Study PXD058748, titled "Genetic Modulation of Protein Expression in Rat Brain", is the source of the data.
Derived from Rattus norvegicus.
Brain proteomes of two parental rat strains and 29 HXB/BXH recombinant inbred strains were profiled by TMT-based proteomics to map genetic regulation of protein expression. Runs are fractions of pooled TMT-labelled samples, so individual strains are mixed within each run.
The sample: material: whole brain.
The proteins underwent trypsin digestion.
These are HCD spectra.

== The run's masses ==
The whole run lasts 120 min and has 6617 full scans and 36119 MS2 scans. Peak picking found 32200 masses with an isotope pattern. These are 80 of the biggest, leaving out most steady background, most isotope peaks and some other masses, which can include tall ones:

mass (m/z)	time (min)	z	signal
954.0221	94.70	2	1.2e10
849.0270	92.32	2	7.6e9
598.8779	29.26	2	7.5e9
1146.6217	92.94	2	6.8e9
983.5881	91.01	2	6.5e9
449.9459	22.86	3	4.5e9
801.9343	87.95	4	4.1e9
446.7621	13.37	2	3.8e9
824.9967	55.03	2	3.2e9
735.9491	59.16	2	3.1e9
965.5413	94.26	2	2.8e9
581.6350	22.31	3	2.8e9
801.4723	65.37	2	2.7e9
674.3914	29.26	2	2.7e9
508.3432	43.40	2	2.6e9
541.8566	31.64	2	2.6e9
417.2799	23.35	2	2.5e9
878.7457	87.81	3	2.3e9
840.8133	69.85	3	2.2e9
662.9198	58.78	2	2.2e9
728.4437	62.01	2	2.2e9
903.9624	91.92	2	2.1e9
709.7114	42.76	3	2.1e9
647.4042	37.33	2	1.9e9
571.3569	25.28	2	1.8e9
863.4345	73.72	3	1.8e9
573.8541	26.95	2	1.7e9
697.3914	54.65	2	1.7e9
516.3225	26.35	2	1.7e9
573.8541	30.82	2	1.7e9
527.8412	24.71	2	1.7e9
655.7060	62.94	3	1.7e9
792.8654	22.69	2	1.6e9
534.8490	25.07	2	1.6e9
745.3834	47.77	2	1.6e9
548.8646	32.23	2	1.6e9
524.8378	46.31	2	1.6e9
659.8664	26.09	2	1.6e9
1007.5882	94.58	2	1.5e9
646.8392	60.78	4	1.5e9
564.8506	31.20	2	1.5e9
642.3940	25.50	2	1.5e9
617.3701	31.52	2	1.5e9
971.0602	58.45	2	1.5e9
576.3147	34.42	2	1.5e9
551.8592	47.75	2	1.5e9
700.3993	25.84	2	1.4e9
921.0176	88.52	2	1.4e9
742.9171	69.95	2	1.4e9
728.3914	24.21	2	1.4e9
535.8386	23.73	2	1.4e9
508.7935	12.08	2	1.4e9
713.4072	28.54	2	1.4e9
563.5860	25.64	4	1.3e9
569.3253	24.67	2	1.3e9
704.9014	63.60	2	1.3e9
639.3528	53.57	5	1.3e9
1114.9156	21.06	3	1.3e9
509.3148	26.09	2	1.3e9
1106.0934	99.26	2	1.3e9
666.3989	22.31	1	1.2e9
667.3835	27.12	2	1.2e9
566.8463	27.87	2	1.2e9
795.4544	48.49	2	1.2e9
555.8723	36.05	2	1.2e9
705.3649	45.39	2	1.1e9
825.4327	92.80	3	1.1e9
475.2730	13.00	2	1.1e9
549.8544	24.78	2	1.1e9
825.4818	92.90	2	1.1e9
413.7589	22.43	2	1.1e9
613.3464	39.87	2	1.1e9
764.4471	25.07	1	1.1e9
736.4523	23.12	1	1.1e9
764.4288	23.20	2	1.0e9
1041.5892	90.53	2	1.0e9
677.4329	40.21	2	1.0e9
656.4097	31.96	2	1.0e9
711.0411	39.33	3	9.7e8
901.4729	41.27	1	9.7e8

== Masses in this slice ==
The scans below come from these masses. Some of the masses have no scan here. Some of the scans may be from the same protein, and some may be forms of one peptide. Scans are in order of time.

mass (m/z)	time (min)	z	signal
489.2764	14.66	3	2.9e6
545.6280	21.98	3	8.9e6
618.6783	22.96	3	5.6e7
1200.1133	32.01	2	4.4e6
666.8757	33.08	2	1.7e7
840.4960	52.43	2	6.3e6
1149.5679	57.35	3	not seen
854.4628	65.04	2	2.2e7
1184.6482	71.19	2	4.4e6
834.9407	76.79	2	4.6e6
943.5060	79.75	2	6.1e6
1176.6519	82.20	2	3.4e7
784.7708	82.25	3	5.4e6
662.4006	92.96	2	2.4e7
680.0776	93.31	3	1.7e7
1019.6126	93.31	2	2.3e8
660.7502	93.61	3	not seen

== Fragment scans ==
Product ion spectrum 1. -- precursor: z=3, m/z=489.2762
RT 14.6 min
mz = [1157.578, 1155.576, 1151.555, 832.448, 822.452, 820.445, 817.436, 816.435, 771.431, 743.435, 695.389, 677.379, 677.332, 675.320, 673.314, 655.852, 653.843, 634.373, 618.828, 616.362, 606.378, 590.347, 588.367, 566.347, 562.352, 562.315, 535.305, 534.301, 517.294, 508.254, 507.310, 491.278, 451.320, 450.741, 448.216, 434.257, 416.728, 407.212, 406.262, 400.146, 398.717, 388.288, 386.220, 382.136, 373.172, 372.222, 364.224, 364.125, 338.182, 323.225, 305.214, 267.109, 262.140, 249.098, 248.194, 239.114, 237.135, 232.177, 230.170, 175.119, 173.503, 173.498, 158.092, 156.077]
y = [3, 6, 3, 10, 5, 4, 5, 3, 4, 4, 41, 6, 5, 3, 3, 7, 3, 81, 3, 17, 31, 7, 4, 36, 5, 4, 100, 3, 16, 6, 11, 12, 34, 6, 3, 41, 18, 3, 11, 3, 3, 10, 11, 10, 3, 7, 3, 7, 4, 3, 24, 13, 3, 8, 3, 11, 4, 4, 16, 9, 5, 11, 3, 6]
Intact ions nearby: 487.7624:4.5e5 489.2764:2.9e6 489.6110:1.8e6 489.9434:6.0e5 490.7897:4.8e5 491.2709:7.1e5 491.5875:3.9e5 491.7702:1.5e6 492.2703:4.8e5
Fragment matches:
VH internal	237.135
HE-28 internal	239.114
HE-18 internal	249.098
HE internal	267.109
tag ion	305.214
TVH internal	338.182
HED-18 internal	364.125
HED internal	382.136
b4^2+	386.220
a1	406.262
y4^2+	416.728
b1	434.257
b5^2+	450.741
y1	451.320
a2	507.310
b6^2+	508.254
b2-18	517.294
b2	535.305
y2	566.347
a3	606.378
b3-18	616.362
b3	634.373
y3-18	677.379
y3	695.389
a4	743.435
b4	771.431
y4	832.448
First choice: [+304.2071]-ETVHEDK[+304.2071] [0.99]
Source protein: MIA SH3 domain ER export factor 3 (Mia3, A0ABK0LMS4)

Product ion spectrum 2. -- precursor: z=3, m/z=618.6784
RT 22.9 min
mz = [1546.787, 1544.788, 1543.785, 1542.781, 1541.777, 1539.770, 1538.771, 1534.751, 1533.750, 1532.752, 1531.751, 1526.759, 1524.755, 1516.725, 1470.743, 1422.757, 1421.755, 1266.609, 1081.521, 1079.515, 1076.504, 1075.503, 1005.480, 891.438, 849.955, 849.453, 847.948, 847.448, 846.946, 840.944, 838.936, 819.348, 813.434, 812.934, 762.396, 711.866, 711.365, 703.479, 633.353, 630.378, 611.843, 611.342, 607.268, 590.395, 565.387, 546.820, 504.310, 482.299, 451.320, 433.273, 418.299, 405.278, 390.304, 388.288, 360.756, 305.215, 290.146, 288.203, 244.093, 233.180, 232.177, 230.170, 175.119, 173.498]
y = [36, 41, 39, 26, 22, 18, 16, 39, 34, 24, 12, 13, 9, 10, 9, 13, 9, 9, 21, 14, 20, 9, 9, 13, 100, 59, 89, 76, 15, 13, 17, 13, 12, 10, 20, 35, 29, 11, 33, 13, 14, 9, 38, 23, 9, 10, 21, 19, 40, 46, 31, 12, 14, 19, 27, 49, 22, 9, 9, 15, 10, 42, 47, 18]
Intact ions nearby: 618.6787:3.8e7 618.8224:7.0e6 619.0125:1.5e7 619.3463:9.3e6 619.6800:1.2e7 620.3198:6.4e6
Fragment matches:
tag ion	305.215
y3^2+	360.756
a1	405.278
b1	433.273
y1	451.320
y5^2+	482.299
b2	504.310
y6^2+	546.820
y2-17	590.395
y7^2+	611.342
y7^2+ 13C	611.843
b3	633.353
y3-17	703.479
b4	762.396
b5	891.438
b6	1005.480
y9	1421.755
y9 13C	1422.757
First choice: [+304.2071]-QAEEENELRK[+304.2071] [0.99]
Source protein: Formin-like 2 (Fmnl2, A0ABK0LBX3)

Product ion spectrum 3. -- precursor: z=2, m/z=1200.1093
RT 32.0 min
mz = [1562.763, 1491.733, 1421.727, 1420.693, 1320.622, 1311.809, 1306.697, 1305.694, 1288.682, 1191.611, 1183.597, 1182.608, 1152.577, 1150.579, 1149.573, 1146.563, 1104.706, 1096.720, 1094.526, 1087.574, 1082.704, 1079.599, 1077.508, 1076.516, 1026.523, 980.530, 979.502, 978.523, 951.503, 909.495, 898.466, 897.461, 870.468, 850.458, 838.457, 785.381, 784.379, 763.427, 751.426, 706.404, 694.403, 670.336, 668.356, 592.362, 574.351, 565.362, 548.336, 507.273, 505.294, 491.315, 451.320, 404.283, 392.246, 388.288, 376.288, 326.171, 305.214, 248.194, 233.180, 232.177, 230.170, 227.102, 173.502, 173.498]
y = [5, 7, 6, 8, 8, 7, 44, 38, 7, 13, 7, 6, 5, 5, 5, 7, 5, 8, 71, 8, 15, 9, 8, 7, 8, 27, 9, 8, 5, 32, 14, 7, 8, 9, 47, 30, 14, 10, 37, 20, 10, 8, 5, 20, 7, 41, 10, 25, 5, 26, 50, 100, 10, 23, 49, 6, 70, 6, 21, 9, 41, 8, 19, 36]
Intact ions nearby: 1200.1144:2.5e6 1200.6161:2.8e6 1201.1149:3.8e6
Fragment matches:
PE internal	227.102
tag ion	305.214
PEV internal	326.171
a1	376.288
b1	404.283
y1	451.320
b2	491.315
y2-17	548.336
y2	565.362
b3-18	574.351
b3	592.362
y3	694.403
b4	706.404
y4	751.426
b5	763.427
y5	838.457
b6	850.458
y6	909.495
a7	951.503
b7	979.502
y7	980.530
b8-18	1076.516
b8-17	1077.508
y8	1079.599
b8	1094.526
y10	1305.694
y10 13C	1306.697
b10	1320.622
First choice: [+304.2071]-VSTNGSEDPEVAASGENK[+304.2071] [0.99]
Source protein: E3 ubiquitin-protein ligase (Itch, A0A0G2K9T1)

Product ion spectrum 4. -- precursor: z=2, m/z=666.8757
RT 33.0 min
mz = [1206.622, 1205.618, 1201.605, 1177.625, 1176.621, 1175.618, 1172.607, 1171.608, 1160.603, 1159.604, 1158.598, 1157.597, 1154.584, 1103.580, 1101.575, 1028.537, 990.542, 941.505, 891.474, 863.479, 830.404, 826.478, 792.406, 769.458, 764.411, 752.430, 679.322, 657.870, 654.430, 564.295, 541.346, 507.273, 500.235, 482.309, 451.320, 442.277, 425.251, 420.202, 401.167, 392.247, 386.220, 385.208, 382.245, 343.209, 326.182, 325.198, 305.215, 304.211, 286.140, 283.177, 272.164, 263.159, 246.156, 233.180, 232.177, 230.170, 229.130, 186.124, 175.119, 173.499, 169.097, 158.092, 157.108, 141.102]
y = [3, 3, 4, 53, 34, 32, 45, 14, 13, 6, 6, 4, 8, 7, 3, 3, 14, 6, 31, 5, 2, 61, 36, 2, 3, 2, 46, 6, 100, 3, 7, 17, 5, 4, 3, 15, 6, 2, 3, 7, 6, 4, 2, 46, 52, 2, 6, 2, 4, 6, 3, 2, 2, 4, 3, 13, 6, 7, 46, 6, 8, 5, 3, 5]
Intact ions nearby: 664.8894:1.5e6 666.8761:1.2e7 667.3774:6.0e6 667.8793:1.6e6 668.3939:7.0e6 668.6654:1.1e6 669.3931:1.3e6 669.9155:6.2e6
Fragment matches:
PA-28 internal	141.102
y1-18	157.108
y1-17	158.092
PA internal	169.097
y1	175.119
y2-17	229.130
y2	246.156
GDL internal	286.140
tag ion	305.215
y3-18	325.198
y3-17	326.182
y3	343.209
GDLV internal	385.208
b1	392.247
DGDL internal	401.167
y4-17	425.251
y4	442.277
b2	507.273
y5	541.346
b3	564.295
y6	654.430
prec-18^2+	657.870
b4	679.322
y7-17	752.430
a5	764.411
y7	769.458
b5	792.406
y8	826.478
a6	863.479
b6	891.474
y9	941.505
b7	990.542
First choice: [+304.2071]-SDGDLVVPAR [0.99]
Source protein: Metabolism of cobalamin associated A (Mmaa, A0ABK0LT57)

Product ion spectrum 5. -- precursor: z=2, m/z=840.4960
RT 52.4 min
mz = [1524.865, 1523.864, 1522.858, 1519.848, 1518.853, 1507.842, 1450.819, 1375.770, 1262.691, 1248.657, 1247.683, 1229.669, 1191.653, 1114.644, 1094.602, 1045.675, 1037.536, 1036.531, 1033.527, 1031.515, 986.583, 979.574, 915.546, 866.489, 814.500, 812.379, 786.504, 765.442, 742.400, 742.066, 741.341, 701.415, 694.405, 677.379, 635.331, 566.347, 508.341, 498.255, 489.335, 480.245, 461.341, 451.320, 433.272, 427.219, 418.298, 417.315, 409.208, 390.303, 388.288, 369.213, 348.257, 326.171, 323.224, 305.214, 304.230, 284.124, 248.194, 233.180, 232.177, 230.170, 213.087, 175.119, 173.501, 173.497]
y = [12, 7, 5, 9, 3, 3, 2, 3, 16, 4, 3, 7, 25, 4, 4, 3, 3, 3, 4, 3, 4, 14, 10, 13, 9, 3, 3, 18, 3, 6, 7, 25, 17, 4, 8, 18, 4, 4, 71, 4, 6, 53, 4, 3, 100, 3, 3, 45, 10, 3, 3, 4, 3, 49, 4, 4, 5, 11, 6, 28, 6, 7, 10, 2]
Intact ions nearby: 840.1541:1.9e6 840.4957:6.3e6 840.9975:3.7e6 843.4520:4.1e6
Fragment matches:
PD internal	213.087
APD internal	284.124
tag ion	305.214
PDL internal	326.171
a1	390.303
b1	418.298
PDLT internal	427.219
y1	451.320
a2	461.341
b2	489.335
PDLTA internal	498.255
y2	566.347
y3-17	677.379
y3	694.405
b4	701.415
y4	765.442
a5	786.504
b5	814.500
y5	866.489
b6	915.546
y6	979.574
b7	986.583
y7	1094.602
b8	1114.644
y8	1191.653
b9	1229.669
y9	1262.691
First choice: [+304.2071]-IAPDLTAQDK[+304.2071] [0.99]
Source protein: Dihydroorotate dehydrogenase (quinone), mitochondrial (Dhodh, Q63707)

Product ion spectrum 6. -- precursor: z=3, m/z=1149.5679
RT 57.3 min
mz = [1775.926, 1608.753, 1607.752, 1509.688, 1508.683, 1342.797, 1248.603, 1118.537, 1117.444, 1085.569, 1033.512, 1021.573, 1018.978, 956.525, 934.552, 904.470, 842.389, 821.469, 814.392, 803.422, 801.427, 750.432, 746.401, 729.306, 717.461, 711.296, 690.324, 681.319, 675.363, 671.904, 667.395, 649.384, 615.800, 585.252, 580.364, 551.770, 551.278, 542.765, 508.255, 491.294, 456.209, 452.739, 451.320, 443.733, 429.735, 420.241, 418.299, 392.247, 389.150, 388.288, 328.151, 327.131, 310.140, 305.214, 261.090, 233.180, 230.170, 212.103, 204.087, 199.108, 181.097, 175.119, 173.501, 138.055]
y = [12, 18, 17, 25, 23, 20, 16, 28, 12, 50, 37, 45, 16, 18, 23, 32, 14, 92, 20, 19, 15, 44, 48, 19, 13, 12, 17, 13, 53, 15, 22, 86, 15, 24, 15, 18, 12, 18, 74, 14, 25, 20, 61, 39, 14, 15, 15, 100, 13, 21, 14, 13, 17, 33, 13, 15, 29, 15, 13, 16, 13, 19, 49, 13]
Fragment matches:
tag ion	305.214
PTE-18 internal	310.140
PTE internal	328.151
QME internal	389.150
b1	392.247
y1	451.320
PTEQ internal	456.209
y2	580.364
PTEQE internal	585.252
y3-18	649.384
y3	667.395
b4	675.363
b5	746.401
y4-64	750.432
b6	803.422
y5-64	821.469
b7	904.470
y6-64	934.552
b8	1033.512
b10	1248.603
b12	1508.683
b12 13C	1509.688
b13	1607.752
b13 13C	1608.753
y14-64	1775.926
First choice: [+304.2071]-SPGEAGTESQMEVPTEQESGLIAM[+15.9949]SEK[+304.2071] [0.90]
Source protein: Protein phosphatase 1, regulatory subunit 3F (Ppp1r3f, A0A8I6AHW4)

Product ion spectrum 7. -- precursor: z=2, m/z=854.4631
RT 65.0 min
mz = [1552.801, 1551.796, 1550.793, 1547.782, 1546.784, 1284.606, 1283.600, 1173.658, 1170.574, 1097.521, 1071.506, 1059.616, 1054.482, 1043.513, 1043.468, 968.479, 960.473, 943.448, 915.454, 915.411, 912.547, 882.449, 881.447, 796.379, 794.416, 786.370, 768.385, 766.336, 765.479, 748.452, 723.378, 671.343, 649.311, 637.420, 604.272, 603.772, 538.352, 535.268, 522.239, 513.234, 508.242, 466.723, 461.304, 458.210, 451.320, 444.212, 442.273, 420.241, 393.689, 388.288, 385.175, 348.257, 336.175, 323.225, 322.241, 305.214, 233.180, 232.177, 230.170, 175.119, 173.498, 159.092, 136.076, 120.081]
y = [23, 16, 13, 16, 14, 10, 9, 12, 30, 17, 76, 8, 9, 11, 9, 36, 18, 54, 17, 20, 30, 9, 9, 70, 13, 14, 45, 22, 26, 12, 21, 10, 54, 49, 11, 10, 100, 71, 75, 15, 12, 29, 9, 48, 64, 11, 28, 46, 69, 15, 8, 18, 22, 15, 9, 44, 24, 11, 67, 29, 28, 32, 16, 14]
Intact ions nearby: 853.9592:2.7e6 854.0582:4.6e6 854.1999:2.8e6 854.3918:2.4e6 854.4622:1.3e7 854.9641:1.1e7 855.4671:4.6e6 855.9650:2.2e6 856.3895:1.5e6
Fragment matches:
Imm-F	120.081
tag ion	305.214
b1	420.241
y1	451.320
b2	535.268
y2	538.352
y3	637.420
b3	649.311
y4-17	748.452
y4	765.479
a4	768.385
b4	796.379
y5	912.547
a5	915.454
b5	943.448
a6	1043.513
b6-17	1054.482
y6	1059.616
b6	1071.506
b7	1170.574
y7	1173.658
First choice: [+304.2071]-DDNFFQVSK[+304.2071] [0.99]
Source protein: Riboflavin kinase (Rfk, F7FDV5)

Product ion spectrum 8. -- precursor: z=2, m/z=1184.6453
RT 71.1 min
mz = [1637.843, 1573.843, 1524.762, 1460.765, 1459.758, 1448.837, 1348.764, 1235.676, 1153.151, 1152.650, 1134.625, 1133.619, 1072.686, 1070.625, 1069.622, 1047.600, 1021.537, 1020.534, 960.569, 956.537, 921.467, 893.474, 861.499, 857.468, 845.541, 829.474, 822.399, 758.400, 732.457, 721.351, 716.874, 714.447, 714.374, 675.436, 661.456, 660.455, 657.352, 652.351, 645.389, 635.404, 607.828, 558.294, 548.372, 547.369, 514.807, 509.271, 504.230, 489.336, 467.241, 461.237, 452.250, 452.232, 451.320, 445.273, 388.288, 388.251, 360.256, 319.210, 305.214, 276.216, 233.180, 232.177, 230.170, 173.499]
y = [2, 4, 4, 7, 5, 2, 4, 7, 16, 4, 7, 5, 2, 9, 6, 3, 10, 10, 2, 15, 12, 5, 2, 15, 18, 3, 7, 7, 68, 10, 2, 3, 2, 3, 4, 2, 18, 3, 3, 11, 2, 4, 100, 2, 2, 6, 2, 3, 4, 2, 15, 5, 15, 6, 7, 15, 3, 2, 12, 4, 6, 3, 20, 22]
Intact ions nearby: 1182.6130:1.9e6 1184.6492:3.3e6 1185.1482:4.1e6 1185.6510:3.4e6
Fragment matches:
tag ion	305.214
b2-64	445.273
y1	451.320
b1	452.250
b2	509.271
y2	548.372
y3	635.404
b4-64	657.352
y4-18	714.447
b4	721.351
y4	732.457
b5-64	758.400
b5	822.399
y5	845.541
b6-64	857.468
a6	893.474
b6	921.467
b7-64	956.537
y6	960.569
b7	1020.534
b7 13C	1021.537
y7	1047.600
b8-64	1069.622
b8	1133.619
y8	1134.625
prec-64^2+	1152.650
y9	1235.676
y10	1348.764
b12-64	1459.758
b12-64 13C	1460.765
First choice: [+304.2071]-M[+15.9949]GPDTVVITSSDLPSPK[+304.2071] [0.99]
Source protein: Pyridoxal kinase (Pdxk, O35331)

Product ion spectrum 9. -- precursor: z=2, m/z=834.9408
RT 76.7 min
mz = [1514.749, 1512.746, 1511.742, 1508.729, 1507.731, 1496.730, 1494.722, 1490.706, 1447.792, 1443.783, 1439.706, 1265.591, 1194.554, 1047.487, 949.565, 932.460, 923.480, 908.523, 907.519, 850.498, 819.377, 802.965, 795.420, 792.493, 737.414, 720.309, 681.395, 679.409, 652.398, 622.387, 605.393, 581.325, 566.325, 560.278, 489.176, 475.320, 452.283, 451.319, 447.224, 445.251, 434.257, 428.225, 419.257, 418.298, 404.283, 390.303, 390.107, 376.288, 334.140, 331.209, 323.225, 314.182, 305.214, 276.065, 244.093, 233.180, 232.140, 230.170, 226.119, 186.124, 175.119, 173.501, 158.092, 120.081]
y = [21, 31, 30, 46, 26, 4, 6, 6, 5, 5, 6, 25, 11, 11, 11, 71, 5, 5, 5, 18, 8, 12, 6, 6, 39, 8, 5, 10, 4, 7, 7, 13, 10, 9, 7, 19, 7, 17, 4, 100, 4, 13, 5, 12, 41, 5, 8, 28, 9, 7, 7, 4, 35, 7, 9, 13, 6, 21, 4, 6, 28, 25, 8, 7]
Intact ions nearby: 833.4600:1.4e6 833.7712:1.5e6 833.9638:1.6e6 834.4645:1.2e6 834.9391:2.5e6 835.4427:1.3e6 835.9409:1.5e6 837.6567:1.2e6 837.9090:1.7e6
Fragment matches:
Imm-F	120.081
y1-17	158.092
y1	175.119
y2	232.140
C[+57.0215]D internal	276.065
tag ion	305.214
y3-17	314.182
y3	331.209
AFD internal	334.140
a1	376.288
C[+57.0215]DN internal	390.107
b1	404.283
y4-17	428.225
y4	445.251
AFDI internal	447.224
b2	475.320
VC[+57.0215]DN internal	489.176
y5	560.278
b3	622.387
y6	720.309
b4	737.414
y7	819.377
b5	850.498
y8	932.460
b6	949.565
y9	1047.487
y10	1194.554
y11	1265.591
First choice: [+304.2071]-VAFDIVC[+57.0215]DNVGR [0.99]
Source protein: FAS-associated death domain protein (Fadd, Q8R2E7)

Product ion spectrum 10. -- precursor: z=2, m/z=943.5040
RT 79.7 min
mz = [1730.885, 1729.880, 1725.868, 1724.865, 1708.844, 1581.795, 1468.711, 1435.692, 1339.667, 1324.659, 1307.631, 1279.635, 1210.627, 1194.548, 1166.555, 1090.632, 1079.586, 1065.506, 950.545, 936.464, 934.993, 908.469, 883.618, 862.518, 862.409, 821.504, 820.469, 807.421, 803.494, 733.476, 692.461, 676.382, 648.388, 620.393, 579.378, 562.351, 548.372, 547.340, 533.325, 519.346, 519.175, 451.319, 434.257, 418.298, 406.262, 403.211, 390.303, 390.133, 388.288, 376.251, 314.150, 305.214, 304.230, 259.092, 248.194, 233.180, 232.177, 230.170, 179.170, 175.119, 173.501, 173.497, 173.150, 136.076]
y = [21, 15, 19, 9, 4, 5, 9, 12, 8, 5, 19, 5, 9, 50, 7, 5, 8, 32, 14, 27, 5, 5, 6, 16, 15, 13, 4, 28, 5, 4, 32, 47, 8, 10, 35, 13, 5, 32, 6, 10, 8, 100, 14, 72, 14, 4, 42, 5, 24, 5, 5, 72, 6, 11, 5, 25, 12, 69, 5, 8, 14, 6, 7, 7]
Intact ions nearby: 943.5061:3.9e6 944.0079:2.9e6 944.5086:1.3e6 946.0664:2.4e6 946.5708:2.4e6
Fragment matches:
EE internal	259.092
tag ion	305.214
EEM internal	390.133
a1	390.303
b1	418.298
y1	451.319
EEME internal	519.175
a2	519.346
b2	547.340
y2-17	562.351
y2	579.378
a3	648.388
b3	676.382
y3	692.461
y4-18	803.494
b4	807.421
y4	821.504
a5	908.469
prec-17^2+	934.993
b5	936.464
y5	950.545
b6	1065.506
y6	1079.586
a7	1166.555
b7	1194.548
y7	1210.627
a8	1279.635
b8	1307.631
y8	1339.667
b9	1435.692
y9	1468.711
First choice: [+304.2071]-IEEMEEELQK[+304.2071] [0.99]
Source protein: MIA SH3 domain ER export factor 3 (Mia3, A0ABK0LMS4)

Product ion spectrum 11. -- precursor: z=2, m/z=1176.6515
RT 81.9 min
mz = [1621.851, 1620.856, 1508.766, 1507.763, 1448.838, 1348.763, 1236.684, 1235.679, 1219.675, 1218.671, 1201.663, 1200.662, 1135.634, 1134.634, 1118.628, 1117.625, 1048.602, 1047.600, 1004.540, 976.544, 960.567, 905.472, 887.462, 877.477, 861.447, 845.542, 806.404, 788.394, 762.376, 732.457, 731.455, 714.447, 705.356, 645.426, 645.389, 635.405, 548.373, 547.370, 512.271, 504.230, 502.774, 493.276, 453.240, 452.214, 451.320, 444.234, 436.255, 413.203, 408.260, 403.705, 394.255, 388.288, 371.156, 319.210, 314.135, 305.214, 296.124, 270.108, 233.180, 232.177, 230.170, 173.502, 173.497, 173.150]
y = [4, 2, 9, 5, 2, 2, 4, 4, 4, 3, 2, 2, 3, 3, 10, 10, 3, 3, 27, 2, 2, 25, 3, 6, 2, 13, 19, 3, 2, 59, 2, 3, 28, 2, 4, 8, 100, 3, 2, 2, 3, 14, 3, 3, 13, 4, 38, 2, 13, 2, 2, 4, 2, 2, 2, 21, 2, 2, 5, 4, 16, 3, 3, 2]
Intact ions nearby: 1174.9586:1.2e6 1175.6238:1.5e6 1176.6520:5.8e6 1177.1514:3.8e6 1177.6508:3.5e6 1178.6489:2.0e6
Against scan 8, this peptide measures about 15.99 Da lighter. Recurring here: that scan's y3, y4, y5, y6, y7, y8, y9 and y10. Shifted by that mass: that scan's b1 to 436.255, b2 to 493.276, b4 to 705.356, b5 to 806.404, b6 to 905.472.
Fragment matches:
GPD internal	270.108
PDT-18 internal	296.124
tag ion	305.214
PDT internal	314.135
GPDT internal	371.156
a1	408.260
PDTV internal	413.203
b1	436.255
y1	451.320
b2	493.276
PDTVV internal	512.271
y2	548.373
y3	635.405
b4	705.356
y4-18	714.447
y4	732.457
b5-18	788.394
b5	806.404
y5	845.542
a6	877.477
b6-18	887.462
b6	905.472
y6	960.567
a7	976.544
b7	1004.540
y7	1047.600
y7 13C	1048.602
b8	1117.625
b8 13C	1118.628
y8	1134.634
y8 13C	1135.634
b9-18	1200.662
b9-18 13C	1201.663
b9	1218.671
y9	1235.679
y9 13C	1236.684
y10	1348.763
b12	1507.763
b13	1620.856
First choice: [+304.2071]-MGPDTVVITSSDLPSPK[+304.2071] [0.99]
Source protein: Pyridoxal kinase (Pdxk, O35331)

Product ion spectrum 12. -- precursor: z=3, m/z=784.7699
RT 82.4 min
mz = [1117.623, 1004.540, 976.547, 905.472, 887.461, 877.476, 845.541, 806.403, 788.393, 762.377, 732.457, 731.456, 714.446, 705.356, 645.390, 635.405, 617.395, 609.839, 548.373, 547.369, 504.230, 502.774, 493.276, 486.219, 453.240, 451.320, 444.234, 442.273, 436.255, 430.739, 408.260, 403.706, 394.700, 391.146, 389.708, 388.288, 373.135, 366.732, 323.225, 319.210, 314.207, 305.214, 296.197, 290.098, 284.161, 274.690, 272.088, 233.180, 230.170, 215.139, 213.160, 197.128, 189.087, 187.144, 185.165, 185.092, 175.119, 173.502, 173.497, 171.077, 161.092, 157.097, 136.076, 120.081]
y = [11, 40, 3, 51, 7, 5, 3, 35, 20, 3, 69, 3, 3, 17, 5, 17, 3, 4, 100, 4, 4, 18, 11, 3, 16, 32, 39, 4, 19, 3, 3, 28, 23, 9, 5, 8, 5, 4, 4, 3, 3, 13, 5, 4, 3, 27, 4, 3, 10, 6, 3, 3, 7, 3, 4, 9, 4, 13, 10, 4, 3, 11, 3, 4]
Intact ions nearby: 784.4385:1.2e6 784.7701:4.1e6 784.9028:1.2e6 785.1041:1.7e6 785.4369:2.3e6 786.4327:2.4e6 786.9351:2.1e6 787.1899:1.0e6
The same neutral mass as scan 11, in a different charge state and at about the same time. Recurring here: scan 11's b6, b7, b8, y1, y2, y3, y4 and y5.
Fragment matches:
PS-28 internal	157.097
TS-28 internal	161.092
TS-18 internal	171.077
PS internal	185.092
VI-28 internal	185.165
IT-28 internal	187.144
TS internal	189.087
IT-18 internal	197.128
VI internal	213.160
IT internal	215.139
SSD-18 internal	272.088
y2^2+	274.690
SSD internal	290.098
VIT-18 internal	296.197
tag ion	305.214
VIT internal	314.207
y4^2+	366.732
TSSD internal	391.146
a1	408.260
b1	436.255
y1	451.320
b2	493.276
y2	548.373
y3-18	617.395
y3	635.405
b4	705.356
y4-18	714.446
y4	732.457
b5-18	788.393
b5	806.403
y5	845.541
a6	877.476
b6-18	887.461
b6	905.472
a7	976.547
b7	1004.540
b8	1117.623
First choice: [+304.2071]-MGPDTVVITSSDLPSPK[+304.2071] [0.99]
Source protein: Pyridoxal kinase (Pdxk, O35331)

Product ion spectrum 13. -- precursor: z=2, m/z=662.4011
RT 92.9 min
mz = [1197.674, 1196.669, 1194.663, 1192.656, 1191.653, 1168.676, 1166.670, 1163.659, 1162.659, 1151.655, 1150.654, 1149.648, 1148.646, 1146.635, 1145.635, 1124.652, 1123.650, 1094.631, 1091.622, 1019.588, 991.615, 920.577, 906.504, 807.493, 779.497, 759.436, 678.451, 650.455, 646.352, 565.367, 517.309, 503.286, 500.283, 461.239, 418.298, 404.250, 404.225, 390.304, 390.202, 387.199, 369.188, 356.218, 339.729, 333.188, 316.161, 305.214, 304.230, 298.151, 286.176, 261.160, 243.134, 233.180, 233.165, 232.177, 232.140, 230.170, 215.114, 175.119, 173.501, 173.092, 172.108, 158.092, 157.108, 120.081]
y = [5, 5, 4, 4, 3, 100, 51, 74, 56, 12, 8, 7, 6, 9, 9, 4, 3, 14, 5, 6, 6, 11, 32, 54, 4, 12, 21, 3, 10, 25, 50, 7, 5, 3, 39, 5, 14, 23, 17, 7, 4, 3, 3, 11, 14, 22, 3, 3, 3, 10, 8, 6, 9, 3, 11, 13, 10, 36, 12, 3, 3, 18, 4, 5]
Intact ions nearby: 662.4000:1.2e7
Fragment matches:
Imm-F	120.081
y1-18	157.108
y1-17	158.092
y1	175.119
tag ion	305.214
y3-17	316.161
y3	333.188
y4-17	387.199
LFE internal	390.202
a1	390.304
y4	404.225
b1	418.298
FEIA internal	461.239
y5-17	500.283
LFEI internal	503.286
y5	517.309
y6	646.352
a3	650.455
b3	678.451
a4	779.497
b4	807.493
y8	906.504
b5	920.577
b6	991.615
First choice: [+304.2071]-LLFEIASAR [0.50]; or [+304.2071]-LFLEIASAR [0.45]
Two adjacent residues could be the other way round.
Source protein: Sorting nexin-20 (Snx20, Q5BK61), if the peptide is right

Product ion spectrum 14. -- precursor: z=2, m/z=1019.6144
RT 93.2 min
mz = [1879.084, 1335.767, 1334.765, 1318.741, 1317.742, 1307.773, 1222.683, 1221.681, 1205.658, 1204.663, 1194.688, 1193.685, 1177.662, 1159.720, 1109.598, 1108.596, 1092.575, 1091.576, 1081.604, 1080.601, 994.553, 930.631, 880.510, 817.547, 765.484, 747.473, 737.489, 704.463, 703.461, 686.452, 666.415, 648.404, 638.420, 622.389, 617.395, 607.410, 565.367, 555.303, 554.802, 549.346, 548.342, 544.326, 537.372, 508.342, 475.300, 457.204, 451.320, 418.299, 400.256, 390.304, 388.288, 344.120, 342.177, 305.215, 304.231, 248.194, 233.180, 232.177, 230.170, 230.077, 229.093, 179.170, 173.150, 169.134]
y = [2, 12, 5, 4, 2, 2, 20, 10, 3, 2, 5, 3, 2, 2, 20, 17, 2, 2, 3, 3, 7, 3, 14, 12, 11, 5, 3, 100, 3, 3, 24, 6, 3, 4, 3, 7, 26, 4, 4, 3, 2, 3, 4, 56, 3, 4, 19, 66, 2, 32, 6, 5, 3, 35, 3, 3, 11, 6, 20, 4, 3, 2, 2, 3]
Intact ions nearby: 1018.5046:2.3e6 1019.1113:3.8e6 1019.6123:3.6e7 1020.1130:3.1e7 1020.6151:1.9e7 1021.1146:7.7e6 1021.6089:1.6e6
Fragment matches:
NN internal	229.093
DN internal	230.077
tag ion	305.215
NNL internal	342.177
DNN internal	344.120
a1	390.304
b1	418.299
y1	451.320
DNNL internal	457.204
y2	508.342
a2	537.372
b2	565.367
y3	607.410
a3	638.420
b3-18	648.404
b3	666.415
y4-18	686.452
y4	704.463
a4	737.489
b4-18	747.473
b4	765.484
y5	817.547
b5	880.510
y6	930.631
b6	994.553
a7	1080.601
a7 13C	1081.604
b7-17	1091.576
b7-17 13C	1092.575
b7	1108.596
b7 13C	1109.598
a8	1193.685
a8 13C	1194.688
b8-17	1204.663
b8-17 13C	1205.658
b8	1221.681
b9-17	1317.742
b9-17 13C	1318.741
b9	1334.765
First choice: [+304.2071]-IFTVDNNLLPVGK[+304.2071] [0.99]
Source protein: Complement C3 (C3, P01026)

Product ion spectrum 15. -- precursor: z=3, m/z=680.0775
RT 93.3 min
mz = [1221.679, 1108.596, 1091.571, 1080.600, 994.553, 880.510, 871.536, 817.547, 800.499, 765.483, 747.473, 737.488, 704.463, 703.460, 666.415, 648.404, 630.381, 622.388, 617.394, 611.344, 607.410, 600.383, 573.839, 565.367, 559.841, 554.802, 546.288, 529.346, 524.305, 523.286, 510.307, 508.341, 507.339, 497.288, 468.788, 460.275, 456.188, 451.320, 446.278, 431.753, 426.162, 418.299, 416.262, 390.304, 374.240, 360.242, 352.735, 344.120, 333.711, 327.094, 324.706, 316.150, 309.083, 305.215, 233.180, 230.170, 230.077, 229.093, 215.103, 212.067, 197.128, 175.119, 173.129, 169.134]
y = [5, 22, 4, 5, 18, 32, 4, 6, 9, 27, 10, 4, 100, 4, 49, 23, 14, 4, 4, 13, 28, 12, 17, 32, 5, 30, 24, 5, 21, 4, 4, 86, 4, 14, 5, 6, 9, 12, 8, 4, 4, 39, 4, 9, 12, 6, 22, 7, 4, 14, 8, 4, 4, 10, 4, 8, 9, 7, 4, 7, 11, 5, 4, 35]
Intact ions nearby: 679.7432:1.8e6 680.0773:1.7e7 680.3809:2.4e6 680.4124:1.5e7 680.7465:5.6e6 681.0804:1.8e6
Same neutral mass as scan 14, at another charge and at about the same time. The peaks in common include that scan's b6, b7, b8, y1, y2, y3, y4 and y5.
Fragment matches:
PV-28 internal	169.134
PV internal	197.128
VD internal	215.103
NN internal	229.093
DN internal	230.077
tag ion	305.215
TVD internal	316.150
DNN internal	344.120
y4^2+	352.735
a1	390.304
b1	418.299
y1	451.320
y2	508.341
b2	565.367
y3	607.410
b3-18	648.404
b3	666.415
y4	704.463
a4	737.488
b4-18	747.473
b4	765.483
y5	817.547
b5	880.510
b6	994.553
a7	1080.600
b7-17	1091.571
b7	1108.596
b8	1221.679
First choice: [+304.2071]-IFTVDNNLLPVGK[+304.2071] [0.99]
Source protein: Complement C3 (C3, P01026)

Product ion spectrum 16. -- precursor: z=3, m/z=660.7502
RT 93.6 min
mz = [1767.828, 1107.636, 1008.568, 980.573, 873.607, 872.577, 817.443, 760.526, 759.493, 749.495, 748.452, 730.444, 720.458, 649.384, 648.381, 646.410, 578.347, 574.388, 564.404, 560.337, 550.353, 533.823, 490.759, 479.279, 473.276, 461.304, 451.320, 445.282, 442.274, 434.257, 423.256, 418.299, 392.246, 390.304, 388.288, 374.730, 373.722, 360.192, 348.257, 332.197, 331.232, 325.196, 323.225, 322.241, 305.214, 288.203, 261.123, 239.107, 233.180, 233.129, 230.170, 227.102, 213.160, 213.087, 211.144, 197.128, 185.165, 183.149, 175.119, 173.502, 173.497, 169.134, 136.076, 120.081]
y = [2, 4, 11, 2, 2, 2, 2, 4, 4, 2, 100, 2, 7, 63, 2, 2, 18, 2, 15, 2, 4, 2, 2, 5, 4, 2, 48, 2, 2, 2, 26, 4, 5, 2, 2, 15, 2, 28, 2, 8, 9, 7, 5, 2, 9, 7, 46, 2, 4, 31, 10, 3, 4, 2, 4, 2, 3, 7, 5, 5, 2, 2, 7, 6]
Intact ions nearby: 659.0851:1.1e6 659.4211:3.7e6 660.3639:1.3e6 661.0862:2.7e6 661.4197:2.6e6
Fragment matches:
Imm-Y	136.076
VP-28 internal	169.134
PL-28 internal	183.149
VI-28 internal	185.165
VP internal	197.128
PL internal	211.144
VI internal	213.160
PY-28 internal	233.129
PY internal	261.123
tag ion	305.214
y3^2+	331.232
VPY internal	360.192
b1	392.246
y1	451.320
PYVI internal	473.276
b2	479.279
a3	550.353
b3-18	560.337
y2	564.404
b3	578.347
b4	649.384
a5	720.458
b5-18	730.444
b5	748.452
y4	760.526
y5	873.607
a7	980.573
b7	1008.568
b8	1107.636
First choice: [+304.2071]-SSVAVPYVIVPLK[+304.2071] [0.99]
Source protein: Complement C3 (C3, P01026)

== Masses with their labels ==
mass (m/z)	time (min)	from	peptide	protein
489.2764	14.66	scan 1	[+304.2071]-ETVHEDK[+304.2071]	Mia3
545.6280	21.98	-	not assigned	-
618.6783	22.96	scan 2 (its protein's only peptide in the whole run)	[+304.2071]-QAEEENELRK[+304.2071]	Fmnl2 (rests on one peptide)
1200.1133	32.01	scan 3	[+304.2071]-VSTNGSEDPEVAASGENK[+304.2071]	Itch
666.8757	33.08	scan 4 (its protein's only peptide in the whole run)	[+304.2071]-SDGDLVVPAR	Mmaa (rests on one peptide)
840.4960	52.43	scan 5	[+304.2071]-IAPDLTAQDK[+304.2071]	Dhodh
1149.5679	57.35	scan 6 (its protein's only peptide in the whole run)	[+304.2071]-SPGEAGTESQMEVPTEQESGLIAM[+15.9949]SEK[+304.2071]	Ppp1r3f (rests on one peptide)
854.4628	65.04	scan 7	[+304.2071]-DDNFFQVSK[+304.2071]	Rfk
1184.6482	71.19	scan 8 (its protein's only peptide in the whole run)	[+304.2071]-M[+15.9949]GPDTVVITSSDLPSPK[+304.2071]	Pdxk (rests on one peptide)
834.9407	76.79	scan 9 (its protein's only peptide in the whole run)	[+304.2071]-VAFDIVC[+57.0215]DNVGR	Fadd (rests on one peptide)
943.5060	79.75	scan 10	[+304.2071]-IEEMEEELQK[+304.2071]	Mia3
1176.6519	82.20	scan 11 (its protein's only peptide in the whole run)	[+304.2071]-MGPDTVVITSSDLPSPK[+304.2071]	Pdxk (rests on one peptide)
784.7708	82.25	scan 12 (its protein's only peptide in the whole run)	[+304.2071]-MGPDTVVITSSDLPSPK[+304.2071]	Pdxk (rests on one peptide)
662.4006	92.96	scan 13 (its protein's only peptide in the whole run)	[+304.2071]-LLFEIASAR (uncertain)	Snx20, if the peptide is right (rests on one peptide)
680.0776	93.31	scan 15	[+304.2071]-IFTVDNNLLPVGK[+304.2071]	C3
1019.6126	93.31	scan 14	[+304.2071]-IFTVDNNLLPVGK[+304.2071]	C3
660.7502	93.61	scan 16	[+304.2071]-SSVAVPYVIVPLK[+304.2071]	C3

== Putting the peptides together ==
- Scans 1 and 10: 2 peptides of MIA SH3 domain ER export factor 3 (Mia3, A0ABK0LMS4). These scans cover residues 527-533 and 1639-1648 of its 1968 residues.
- Scans 14, 15 and 16: 2 peptides of Complement C3 (C3, P01026). These scans cover residues 149-161 and 892-904 of its 1663 residues.